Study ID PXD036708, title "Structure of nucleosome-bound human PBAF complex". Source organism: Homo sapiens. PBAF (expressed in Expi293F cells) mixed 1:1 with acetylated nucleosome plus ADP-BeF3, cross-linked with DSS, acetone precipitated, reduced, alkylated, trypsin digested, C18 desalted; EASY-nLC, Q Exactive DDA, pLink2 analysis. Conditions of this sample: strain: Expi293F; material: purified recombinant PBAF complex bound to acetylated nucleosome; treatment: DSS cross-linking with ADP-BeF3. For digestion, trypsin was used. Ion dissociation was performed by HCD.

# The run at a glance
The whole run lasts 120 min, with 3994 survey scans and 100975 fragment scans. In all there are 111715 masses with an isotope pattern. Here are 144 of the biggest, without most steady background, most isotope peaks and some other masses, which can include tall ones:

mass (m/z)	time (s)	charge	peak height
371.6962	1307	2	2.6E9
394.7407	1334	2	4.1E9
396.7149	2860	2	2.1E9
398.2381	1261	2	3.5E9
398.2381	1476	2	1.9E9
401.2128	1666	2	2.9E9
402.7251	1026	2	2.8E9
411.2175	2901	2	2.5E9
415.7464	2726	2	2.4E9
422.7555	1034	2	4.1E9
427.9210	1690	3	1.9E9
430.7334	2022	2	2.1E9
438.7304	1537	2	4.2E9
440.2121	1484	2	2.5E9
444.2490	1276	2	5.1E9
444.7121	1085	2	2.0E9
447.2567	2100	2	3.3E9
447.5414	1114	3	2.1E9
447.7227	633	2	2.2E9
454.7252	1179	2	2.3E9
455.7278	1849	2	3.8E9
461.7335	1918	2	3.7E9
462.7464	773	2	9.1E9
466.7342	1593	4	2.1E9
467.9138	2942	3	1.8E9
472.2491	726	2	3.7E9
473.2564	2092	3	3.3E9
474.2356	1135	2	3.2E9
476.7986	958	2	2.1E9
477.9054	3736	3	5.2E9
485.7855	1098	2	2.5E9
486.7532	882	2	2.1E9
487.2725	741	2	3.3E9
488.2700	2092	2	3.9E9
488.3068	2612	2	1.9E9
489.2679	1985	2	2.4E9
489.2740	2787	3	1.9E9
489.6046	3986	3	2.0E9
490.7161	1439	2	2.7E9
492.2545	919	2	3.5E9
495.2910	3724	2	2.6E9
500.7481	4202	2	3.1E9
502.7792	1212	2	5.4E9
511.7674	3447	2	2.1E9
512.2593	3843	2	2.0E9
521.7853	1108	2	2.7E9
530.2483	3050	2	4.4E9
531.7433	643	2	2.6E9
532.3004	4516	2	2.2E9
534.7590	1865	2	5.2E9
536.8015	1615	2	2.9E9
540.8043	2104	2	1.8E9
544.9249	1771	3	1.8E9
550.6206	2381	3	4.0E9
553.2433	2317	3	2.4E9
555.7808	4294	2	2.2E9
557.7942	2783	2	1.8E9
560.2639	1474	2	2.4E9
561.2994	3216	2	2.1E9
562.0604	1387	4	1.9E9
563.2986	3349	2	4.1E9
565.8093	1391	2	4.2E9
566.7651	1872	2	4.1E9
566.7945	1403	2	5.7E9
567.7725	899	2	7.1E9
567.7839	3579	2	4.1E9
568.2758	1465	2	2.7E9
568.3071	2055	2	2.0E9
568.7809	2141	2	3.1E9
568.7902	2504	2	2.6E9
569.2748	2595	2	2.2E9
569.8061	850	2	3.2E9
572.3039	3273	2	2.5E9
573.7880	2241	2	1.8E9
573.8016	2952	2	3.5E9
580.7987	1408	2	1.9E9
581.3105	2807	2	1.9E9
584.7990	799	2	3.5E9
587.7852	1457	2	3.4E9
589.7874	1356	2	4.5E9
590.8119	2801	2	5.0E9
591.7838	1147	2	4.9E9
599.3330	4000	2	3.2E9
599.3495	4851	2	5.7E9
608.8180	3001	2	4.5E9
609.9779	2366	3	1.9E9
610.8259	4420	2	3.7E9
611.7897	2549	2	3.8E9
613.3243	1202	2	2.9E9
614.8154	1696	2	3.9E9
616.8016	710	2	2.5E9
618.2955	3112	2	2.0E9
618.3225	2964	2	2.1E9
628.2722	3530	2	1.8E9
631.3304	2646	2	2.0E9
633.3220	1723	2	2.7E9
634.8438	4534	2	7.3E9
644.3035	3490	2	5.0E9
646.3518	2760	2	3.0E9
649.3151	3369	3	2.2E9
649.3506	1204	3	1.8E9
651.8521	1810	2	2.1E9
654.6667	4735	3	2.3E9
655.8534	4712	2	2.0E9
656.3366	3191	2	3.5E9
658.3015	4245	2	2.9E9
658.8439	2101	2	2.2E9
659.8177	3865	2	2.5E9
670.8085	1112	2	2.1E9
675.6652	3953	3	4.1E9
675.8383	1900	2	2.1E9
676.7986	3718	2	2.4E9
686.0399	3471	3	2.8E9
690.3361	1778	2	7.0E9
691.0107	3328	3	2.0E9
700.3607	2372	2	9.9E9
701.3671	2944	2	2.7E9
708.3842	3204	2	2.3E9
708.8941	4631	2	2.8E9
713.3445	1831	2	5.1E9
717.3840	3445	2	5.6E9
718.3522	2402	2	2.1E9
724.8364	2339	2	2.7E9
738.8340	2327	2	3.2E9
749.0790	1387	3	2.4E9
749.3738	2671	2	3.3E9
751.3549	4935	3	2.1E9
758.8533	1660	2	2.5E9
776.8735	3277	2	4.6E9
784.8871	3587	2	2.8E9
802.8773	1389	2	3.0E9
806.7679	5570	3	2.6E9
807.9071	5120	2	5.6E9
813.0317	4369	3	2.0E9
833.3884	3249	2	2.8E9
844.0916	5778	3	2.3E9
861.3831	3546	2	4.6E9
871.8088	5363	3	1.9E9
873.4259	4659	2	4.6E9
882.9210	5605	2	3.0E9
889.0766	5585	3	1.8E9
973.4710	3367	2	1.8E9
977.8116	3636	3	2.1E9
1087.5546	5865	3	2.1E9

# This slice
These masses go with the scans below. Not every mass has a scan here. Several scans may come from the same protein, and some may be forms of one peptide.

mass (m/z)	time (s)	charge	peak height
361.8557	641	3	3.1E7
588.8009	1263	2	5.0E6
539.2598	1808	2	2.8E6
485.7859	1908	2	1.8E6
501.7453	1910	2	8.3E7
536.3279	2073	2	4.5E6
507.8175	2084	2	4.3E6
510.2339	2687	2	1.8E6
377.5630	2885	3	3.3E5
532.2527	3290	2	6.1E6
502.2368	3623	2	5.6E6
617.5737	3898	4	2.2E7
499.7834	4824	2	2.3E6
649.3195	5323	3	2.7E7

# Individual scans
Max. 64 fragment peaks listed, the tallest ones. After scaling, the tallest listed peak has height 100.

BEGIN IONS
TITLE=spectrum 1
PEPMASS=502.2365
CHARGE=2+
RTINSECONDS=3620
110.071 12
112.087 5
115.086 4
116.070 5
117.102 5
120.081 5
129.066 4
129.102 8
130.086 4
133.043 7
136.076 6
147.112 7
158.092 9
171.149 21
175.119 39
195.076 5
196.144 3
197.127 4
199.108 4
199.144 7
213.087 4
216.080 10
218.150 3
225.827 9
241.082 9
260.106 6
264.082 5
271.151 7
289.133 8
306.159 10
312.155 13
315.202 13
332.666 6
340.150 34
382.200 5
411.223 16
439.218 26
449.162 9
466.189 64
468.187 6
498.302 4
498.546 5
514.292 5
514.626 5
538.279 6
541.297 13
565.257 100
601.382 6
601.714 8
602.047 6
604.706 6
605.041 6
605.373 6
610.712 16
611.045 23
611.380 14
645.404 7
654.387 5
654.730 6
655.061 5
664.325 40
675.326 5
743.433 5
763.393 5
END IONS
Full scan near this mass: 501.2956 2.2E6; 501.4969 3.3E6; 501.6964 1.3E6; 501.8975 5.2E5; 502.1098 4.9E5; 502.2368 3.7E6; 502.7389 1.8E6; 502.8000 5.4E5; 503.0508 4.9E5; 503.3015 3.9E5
Annotation:
175.119 → y1 +R
306.159 → y2 +M
466.189 → y3 +C[Carbamidomethyl]
565.257 → y4 +V
664.325 → y5 +V
332.666 → y5 2+
763.393 → y6 +V
382.200 → y6 2+
241.082 → b2 +[Gln->pyro-Glu]-QE
340.150 → b3 +V
439.218 → b4 +V
158.092 → y1-NH3
289.133 → y2-NH3
449.162 → y3-NH3
213.087 → a2
312.155 → a3
411.223 → a4
171.149 → int VV-CO
199.144 → int VV
260.106 → int VC[Carbamidomethyl]
112.087 → imm. R-NH3
133.043 → imm. C(cam)
Peptide matches:
1) [Gln->pyro-Glu]-QEVVVC[Carbamidomethyl]MR	99%

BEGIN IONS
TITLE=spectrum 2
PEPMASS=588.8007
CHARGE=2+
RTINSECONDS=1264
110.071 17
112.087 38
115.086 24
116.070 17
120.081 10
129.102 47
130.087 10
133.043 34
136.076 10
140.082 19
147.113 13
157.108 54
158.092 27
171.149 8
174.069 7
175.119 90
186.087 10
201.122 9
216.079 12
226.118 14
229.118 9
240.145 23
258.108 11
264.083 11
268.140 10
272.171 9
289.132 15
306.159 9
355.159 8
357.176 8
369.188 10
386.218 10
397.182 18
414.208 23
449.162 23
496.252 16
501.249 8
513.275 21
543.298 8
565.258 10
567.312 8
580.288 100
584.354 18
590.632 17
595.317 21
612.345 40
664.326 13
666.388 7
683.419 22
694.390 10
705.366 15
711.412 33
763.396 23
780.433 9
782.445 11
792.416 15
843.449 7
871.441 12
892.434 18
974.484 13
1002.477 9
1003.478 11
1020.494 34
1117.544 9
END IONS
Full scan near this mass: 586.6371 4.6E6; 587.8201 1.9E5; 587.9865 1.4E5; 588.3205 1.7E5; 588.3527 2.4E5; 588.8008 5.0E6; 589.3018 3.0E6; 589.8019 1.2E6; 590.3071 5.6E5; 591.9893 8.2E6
Against scan 1, the neutral mass is about 173.13 Da heavier. The peaks in common include scan 1's y1, y2, y4, y5 and y6. Moved by the same mass: scan 1's b2 to 414.208 (b3 here), b3 to 513.275 (b4 here), b4 to 612.345 (b5 here).
Annotation:
175.119 → y1 +R
306.159 → y2 +M
565.258 → y4 +VC[Carbamidomethyl]
664.326 → y5 +V
763.396 → y6 +V
892.434 → y7 +E
1020.494 → y8 +Q
414.208 → b3 +RQE
513.275 → b4 +V
612.345 → b5 +V
711.412 → b6 +V
871.441 → b7 +C[Carbamidomethyl]
1002.477 → b8 +M
157.108 → y1-H2O
158.092 → y1-NH3
289.132 → y2-NH3
449.162 → y3-NH3
268.140 → b2-NH3
397.182 → b3-NH3
496.252 → b4-NH3
595.317 → b5-NH3
694.390 → b6-NH3
386.218 → a3
584.354 → a5
683.419 → a6
843.449 → a7
974.484 → a8
580.288 → precursor-NH3 2+
201.122 → int EV-CO
229.118 → int EV
258.108 → int QE
357.176 → int QEV
112.087 → imm. R-NH3
133.043 → imm. C(cam)
1003.478 → b8 iso1
Peptide matches:
1) RQEVVVC[Carbamidomethyl]MR	99%

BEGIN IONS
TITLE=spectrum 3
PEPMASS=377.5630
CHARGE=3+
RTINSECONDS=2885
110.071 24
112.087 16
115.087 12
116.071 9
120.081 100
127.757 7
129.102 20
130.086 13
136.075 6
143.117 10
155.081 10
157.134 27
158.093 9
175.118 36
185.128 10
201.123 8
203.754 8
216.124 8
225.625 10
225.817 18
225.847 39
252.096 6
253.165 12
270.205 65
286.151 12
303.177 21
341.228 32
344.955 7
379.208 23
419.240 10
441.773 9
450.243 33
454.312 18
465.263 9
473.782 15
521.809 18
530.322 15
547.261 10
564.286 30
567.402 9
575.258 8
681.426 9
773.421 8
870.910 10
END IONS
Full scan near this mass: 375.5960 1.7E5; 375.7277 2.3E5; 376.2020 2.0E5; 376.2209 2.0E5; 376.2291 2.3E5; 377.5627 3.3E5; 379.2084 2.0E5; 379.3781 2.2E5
Annotation:
175.118 → y1 +R
303.177 → y2 +Q
450.243 → y3 +F
225.625 → y3 2+
564.286 → y4 +N
473.782 → y7 2+ +RLL
530.322 → y8 2+ +L
185.128 → b2 +AL
341.228 → b3 +R
454.312 → b4 +L
567.402 → b5 +L
158.093 → y1-NH3
286.151 → y2-NH3
547.261 → y4-NH3
773.421 → y6-NH3
465.263 → y7-NH3 2+
521.809 → y8-NH3 2+
157.134 → a2
112.087 → imm. R-NH3
120.081 → imm. F
Peptide matches:
1) ALRLLNFQR	99%

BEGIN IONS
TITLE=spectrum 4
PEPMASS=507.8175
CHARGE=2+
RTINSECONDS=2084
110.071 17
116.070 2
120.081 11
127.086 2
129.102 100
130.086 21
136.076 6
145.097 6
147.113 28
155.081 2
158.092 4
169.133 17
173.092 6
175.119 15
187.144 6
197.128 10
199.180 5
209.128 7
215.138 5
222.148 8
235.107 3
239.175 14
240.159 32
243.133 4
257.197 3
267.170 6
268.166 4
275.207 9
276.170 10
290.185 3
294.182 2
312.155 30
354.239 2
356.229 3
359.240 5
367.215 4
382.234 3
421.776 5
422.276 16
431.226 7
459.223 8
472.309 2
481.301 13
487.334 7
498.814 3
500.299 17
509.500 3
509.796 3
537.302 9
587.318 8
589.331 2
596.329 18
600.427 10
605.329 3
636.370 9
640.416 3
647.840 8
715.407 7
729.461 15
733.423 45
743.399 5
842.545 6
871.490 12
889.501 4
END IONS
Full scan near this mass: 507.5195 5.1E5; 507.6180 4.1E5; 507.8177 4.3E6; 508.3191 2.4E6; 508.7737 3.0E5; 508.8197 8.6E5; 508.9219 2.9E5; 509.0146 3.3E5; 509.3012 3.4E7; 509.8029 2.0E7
Annotation:
175.119 → y1 +R
359.240 → y3 +AL
487.334 → y4 +K
729.461 → y6 +EL
842.545 → y7 +I
421.776 → y7 2+
173.092 → b2 +AT
158.092 → y1-NH3
356.229 → y6-H2O 2+
155.081 → b2-H2O
268.166 → b3-H2O
145.097 → a2
498.814 → precursor-H2O 2+
Peptide matches:
1) ATIELKALR	90%

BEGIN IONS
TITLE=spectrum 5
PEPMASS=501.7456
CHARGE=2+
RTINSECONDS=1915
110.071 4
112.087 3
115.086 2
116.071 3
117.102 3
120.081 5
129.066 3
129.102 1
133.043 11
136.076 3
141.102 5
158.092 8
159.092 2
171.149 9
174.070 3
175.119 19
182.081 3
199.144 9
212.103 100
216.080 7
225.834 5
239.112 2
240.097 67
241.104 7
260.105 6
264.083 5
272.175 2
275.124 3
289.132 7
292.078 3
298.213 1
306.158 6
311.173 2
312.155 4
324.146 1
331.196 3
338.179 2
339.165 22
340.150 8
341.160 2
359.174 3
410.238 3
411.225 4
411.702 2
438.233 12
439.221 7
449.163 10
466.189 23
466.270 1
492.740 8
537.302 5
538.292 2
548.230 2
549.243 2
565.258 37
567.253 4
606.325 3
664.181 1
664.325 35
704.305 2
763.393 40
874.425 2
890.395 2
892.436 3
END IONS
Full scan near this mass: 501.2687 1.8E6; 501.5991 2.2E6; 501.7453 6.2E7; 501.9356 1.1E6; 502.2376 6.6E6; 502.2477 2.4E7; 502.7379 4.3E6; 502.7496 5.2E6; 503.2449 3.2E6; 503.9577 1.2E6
Compared with scan 1, this peptide measures about 0.98 Da lighter. Recurring here: scan 1's y1, y2, y3, y4, y5 and y6. Moved by the same mass: scan 1's b2 to 240.097, b3 to 339.165, b4 to 438.233.
Annotation:
175.119 → y1 +R
306.158 → y2 +M
466.189 → y3 +C[Carbamidomethyl]
565.258 → y4 +V
664.325 → y5 +V
763.393 → y6 +V
874.425 → y7 +E[Dehydrated]
240.097 → b2 +QE[Dehydrated]
339.165 → b3 +V
438.233 → b4 +V
537.302 → b5 +V
158.092 → y1-NH3
289.132 → y2-NH3
449.163 → y3-NH3
548.230 → y4-NH3
212.103 → a2
311.173 → a3
410.238 → a4
492.740 → precursor-H2O 2+
171.149 → int VV-CO
199.144 → int VV
260.105 → int VC[Carbamidomethyl]
264.083 → int C[Carbamidomethyl]M-CO
292.078 → int C[Carbamidomethyl]M
298.213 → int VVV
359.174 → int VVC[Carbamidomethyl]
112.087 → imm. R-NH3
133.043 → imm. C(cam)
Peptide matches:
1) QE[Dehydrated]VVVC[Carbamidomethyl]MR	85%
2) other	15%

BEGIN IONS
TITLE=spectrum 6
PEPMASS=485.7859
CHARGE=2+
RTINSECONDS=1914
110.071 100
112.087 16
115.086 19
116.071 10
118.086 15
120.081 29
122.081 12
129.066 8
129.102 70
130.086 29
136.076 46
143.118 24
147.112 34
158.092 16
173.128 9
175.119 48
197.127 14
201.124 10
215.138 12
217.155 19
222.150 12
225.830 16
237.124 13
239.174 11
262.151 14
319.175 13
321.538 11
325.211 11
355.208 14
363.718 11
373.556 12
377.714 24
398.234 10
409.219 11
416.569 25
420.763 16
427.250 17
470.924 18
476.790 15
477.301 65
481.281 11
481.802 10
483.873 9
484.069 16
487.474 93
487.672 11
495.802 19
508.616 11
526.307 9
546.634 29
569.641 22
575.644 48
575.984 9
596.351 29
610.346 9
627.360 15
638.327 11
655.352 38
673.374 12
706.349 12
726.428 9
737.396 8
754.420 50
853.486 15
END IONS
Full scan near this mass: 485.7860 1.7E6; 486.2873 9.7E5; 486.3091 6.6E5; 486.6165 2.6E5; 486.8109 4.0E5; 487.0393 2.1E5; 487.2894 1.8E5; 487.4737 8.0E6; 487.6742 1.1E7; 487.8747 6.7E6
Annotation:
118.086 → y1 +V
217.155 → y2 +V
526.307 → b4
655.352 → b5 +E
754.420 → b6 +V
377.714 → b6 2+
853.486 → b7 +V
427.250 → b7 2+
638.327 → b5-NH3
319.175 → b5-H2O 2+
737.396 → b6-NH3
627.360 → a5
726.428 → a6
112.087 → imm. R-NH3
Peptide matches:
1) QLRQEVVV	90%

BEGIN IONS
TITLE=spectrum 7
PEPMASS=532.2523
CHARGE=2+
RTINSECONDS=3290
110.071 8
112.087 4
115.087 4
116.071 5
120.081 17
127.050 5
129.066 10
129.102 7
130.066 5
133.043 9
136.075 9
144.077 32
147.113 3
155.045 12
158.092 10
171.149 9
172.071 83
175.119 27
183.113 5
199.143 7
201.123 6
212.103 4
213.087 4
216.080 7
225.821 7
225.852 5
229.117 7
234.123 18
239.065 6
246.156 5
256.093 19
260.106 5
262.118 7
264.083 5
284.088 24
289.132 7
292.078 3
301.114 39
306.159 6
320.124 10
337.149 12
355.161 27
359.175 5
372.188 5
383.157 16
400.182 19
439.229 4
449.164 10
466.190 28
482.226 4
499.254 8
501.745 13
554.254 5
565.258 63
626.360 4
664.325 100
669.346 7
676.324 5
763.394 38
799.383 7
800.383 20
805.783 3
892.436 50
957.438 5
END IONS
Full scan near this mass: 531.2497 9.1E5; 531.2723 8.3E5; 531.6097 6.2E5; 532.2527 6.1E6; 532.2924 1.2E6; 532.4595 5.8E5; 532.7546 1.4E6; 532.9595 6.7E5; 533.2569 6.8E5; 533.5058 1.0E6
Relative to scan 1, the neutral mass is about 60.03 Da heavier. Recurring here: that scan's y1, y2, y3, y4, y5 and y6. Shifted by that mass: that scan's b2 to 301.114, b3 to 400.182, b4 to 499.254.
Annotation:
175.119 → y1 +R
306.159 → y2 +M
466.190 → y3 +C[Carbamidomethyl]
565.258 → y4 +V
664.325 → y5 +V
763.394 → y6 +V
892.436 → y7 +E
172.071 → b1 +[Carbamyl]-Q
301.114 → b2 +E
400.182 → b3 +V
499.254 → b4 +V
158.092 → y1-NH3
289.132 → y2-NH3
449.164 → y3-NH3
284.088 → b2-NH3
383.157 → b3-NH3
482.226 → b4-NH3
144.077 → a1
372.188 → a3
171.149 → int VV-CO
199.143 → int VV
201.123 → int EV-CO
229.117 → int EV
260.106 → int VC[Carbamidomethyl]
264.083 → int C[Carbamidomethyl]M-CO
292.078 → int C[Carbamidomethyl]M
359.175 → int VVC[Carbamidomethyl]
112.087 → imm. R-NH3
133.043 → imm. C(cam)
Peptide matches:
1) [Carbamyl]-QEVVVC[Carbamidomethyl]MR	85%
2) other	15%

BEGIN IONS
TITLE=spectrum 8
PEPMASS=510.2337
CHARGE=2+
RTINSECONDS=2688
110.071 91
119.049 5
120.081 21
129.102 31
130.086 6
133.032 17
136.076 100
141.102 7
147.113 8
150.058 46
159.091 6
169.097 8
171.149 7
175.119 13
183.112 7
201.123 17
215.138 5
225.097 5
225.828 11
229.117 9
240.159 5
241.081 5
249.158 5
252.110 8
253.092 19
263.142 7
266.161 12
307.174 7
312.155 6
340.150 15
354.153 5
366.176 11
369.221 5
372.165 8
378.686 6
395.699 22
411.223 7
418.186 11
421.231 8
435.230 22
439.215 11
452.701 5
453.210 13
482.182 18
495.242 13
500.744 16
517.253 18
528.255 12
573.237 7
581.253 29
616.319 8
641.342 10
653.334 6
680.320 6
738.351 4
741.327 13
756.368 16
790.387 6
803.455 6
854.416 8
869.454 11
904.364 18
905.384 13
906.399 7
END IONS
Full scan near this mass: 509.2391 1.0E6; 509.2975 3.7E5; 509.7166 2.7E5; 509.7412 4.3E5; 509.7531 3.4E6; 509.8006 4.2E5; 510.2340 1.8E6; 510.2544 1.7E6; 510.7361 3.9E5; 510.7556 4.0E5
Relative to scan 1, the neutral mass is about 15.99 Da heavier. Recurring here: scan 1's b2, b3, b4 and y1. Moved by the same mass: that scan's y3 to 482.182, y4 to 581.253, y5 to 680.320.
Annotation:
175.119 → y1 +R
482.182 → y3 +C[Carbamidomethyl]M[Oxidation]
581.253 → y4 +V
680.320 → y5 +V
241.081 → b2 +[Gln->pyro-Glu]-QE
340.150 → b3 +V
439.215 → b4 +V
418.186 → y3-CH4SO
517.253 → y4-CH4SO
616.319 → y5-CH4SO
312.155 → a3
411.223 → a4
Peptide matches:
1) [Gln->pyro-Glu]-QEVVVC[Carbamidomethyl]M[Oxidation]R	90%

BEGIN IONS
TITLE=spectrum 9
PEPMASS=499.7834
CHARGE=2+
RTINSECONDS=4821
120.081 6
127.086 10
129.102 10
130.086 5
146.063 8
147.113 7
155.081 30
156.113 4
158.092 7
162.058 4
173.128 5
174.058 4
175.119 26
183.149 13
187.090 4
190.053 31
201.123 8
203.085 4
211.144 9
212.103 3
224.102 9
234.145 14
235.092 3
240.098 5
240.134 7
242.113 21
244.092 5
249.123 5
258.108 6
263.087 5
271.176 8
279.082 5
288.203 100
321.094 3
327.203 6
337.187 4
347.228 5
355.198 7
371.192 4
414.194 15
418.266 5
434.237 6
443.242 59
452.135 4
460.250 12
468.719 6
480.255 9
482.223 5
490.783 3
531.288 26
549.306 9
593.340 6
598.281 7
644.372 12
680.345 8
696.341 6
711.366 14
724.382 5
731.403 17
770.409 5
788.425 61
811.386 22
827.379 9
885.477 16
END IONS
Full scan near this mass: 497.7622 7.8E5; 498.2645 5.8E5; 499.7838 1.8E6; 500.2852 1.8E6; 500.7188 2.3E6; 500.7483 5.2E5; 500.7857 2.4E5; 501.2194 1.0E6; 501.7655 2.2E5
Annotation:
175.119 → y1 +R
288.203 → y2 +L
460.250 → y4 +GD
531.288 → y5 +A
644.372 → y6 +L
731.403 → y7 +S
788.425 → y8 +G
885.477 → y9 +P
443.242 → y9 2+
211.144 → b2 +LP
355.198 → b4 +GS
711.366 → b8
158.092 → y1-NH3
271.176 → y2-NH3
770.409 → y8-H2O
434.237 → y9-H2O 2+
337.187 → b4-H2O
183.149 → a2
327.203 → a4
490.783 → precursor-H2O 2+
127.086 → int PG-CO
155.081 → int PG
173.128 → int SL-CO
201.123 → int SL
224.102 → int PGS-H2O
242.113 → int PGS
244.092 → int AGD
Peptide matches:
1) LPGSLAGDLR	99%

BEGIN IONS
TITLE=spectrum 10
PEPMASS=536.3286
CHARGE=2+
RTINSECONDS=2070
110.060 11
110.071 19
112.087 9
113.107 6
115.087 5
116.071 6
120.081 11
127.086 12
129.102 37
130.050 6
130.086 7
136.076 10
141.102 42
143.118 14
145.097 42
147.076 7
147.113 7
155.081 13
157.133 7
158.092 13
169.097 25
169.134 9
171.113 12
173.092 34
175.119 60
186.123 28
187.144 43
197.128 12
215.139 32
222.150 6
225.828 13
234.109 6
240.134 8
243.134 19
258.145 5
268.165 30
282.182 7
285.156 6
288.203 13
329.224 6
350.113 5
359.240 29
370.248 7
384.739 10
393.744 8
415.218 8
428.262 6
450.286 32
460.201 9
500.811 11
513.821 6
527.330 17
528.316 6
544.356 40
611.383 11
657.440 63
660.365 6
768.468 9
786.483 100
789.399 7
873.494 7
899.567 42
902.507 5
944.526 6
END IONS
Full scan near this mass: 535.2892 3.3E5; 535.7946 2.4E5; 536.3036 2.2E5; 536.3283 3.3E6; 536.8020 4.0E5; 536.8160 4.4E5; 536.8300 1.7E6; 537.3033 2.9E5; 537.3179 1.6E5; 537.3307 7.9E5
Against scan 4, the neutral mass is about 57.02 Da heavier. Recurring here: that scan's b2, y1 and y3. Moved by the same mass, divided by the ion's charge: that scan's y4 to 544.356, y6 to 786.483, y7 to 899.567, y7 2+ to 450.286.
Annotation:
175.119 → y1 +R
288.203 → y2 +L
359.240 → y3 +A
544.356 → y4 +K[Carbamidomethyl]
657.440 → y5 +L
329.224 → y5 2+
786.483 → y6 +E
393.744 → y6 2+
899.567 → y7 +I
450.286 → y7 2+
500.811 → y8 2+ +T
173.092 → b2 +AT
415.218 → b4 +IE
158.092 → y1-NH3
768.468 → y6-H2O
384.739 → y6-H2O 2+
155.081 → b2-H2O
268.165 → b3-H2O
145.097 → a2
187.144 → int TI-CO
197.128 → int TI-H2O
215.139 → int TI
243.134 → int IE
112.087 → imm. R-NH3
Peptide matches:
1) ATIELK[Carbamidomethyl]ALR	90%

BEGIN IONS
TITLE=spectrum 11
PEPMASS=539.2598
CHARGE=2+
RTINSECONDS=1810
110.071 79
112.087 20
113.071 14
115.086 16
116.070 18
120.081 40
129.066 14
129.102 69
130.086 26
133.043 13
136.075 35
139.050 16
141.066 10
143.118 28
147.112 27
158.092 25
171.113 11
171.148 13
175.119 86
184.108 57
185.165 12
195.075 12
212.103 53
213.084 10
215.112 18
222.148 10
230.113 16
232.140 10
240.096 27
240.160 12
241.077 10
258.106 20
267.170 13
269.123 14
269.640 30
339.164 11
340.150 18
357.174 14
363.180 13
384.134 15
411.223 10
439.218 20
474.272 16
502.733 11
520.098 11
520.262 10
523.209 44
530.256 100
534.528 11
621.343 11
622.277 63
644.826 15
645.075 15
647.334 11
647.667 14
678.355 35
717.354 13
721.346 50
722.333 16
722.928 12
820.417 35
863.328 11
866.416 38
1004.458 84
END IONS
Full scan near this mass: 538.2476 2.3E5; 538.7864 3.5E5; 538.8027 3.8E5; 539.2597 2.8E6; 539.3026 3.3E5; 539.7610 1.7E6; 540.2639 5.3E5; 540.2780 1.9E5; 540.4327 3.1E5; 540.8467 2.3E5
Annotation:
175.119 → y1 +R
363.180 → y2 +M[Carbamidomethyl]
523.209 → y3 +C[Carbamidomethyl]
622.277 → y4 +V
721.346 → y5 +V
820.417 → y6 +V
258.106 → b2 +QE
357.174 → b3 +V
158.092 → y1-NH3
240.096 → b2-H2O
241.077 → b2-NH3
339.164 → b3-H2O
340.150 → b3-NH3
439.218 → b4-NH3
230.113 → a2
530.256 → precursor-H2O 2+
112.087 → imm. R-NH3
133.043 → imm. C(cam)
Peptide matches:
1) QEVVVC[Carbamidomethyl]M[Carbamidomethyl]R	75%
2) other	25%

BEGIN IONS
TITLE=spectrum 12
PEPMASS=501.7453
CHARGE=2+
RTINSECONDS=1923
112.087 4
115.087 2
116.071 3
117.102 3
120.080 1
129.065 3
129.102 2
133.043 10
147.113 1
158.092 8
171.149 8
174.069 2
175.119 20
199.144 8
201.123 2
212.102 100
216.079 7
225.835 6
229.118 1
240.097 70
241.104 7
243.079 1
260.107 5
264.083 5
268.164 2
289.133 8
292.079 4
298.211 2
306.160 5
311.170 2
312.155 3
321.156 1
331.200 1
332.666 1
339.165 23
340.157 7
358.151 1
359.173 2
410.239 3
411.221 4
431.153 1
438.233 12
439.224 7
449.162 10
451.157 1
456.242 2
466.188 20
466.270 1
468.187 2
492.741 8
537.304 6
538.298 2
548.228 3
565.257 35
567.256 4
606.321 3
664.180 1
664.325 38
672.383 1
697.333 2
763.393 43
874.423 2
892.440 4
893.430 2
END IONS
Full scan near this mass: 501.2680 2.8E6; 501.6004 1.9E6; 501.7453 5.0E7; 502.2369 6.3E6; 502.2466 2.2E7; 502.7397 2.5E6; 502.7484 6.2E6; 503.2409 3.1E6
Same precursor as scan 5 and at about the same time. Recurring here: scan 5's b5, y1, y2, y3, y4, y5, y6 and y7.
Annotation:
175.119 → y1 +R
306.160 → y2 +M
466.188 → y3 +C[Carbamidomethyl]
565.257 → y4 +V
664.325 → y5 +V
332.666 → y5 2+
763.393 → y6 +V
874.423 → y7 +E[Dehydrated]
240.097 → b2 +QE[Dehydrated]
339.165 → b3 +V
438.233 → b4 +V
537.304 → b5 +V
697.333 → b6 +C[Carbamidomethyl]
158.092 → y1-NH3
289.133 → y2-NH3
449.162 → y3-NH3
548.228 → y4-NH3
321.156 → b3-H2O
212.102 → a2
311.170 → a3
410.239 → a4
492.741 → precursor-H2O 2+
171.149 → int VV-CO
199.144 → int VV
260.107 → int VC[Carbamidomethyl]
264.083 → int C[Carbamidomethyl]M-CO
292.079 → int C[Carbamidomethyl]M
298.211 → int VVV
359.173 → int VVC[Carbamidomethyl]
112.087 → imm. R-NH3
133.043 → imm. C(cam)
Peptide matches:
1) QE[Dehydrated]VVVC[Carbamidomethyl]MR	85%
2) other	15%

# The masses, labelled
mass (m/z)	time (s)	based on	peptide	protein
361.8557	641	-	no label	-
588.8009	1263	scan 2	RQEVVVC[Carbamidomethyl]MR	SMARCA4
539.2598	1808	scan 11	QEVVVC[Carbamidomethyl]M[Carbamidomethyl]R (uncertain)	SMARCA4, if the peptide is right
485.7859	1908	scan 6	QLRQEVVV	SMARCA4
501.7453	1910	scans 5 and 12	QE[Dehydrated]VVVC[Carbamidomethyl]MR	SMARCA4
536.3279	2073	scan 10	ATIELK[Carbamidomethyl]ALR	SMARCA4
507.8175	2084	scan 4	ATIELKALR	SMARCA4
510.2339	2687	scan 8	[Gln->pyro-Glu]-QEVVVC[Carbamidomethyl]M[Oxidation]R	SMARCA4
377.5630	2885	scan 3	ALRLLNFQR	SMARCA4 (or a close relative)
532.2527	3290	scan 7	[Carbamyl]-QEVVVC[Carbamidomethyl]MR	SMARCA4
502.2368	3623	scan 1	[Gln->pyro-Glu]-QEVVVC[Carbamidomethyl]MR	SMARCA4
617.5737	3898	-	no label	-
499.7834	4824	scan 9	LPGSLAGDLR	SMARCA4
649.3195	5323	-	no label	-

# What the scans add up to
- Scans 1, 2, 3, 4, 5, 6, 7, 8, 9, 10 and 12: 6 peptides of SWI/SNF-related matrix-associated actin-dependent regulator of chromatin subfamily A member 4 (SMARCA4, P51532). These scans cover residues 388-397 and 400-425 of its 1647 residues. 1 of the peptides could also come from a close relative. Scan 11 may belong here too.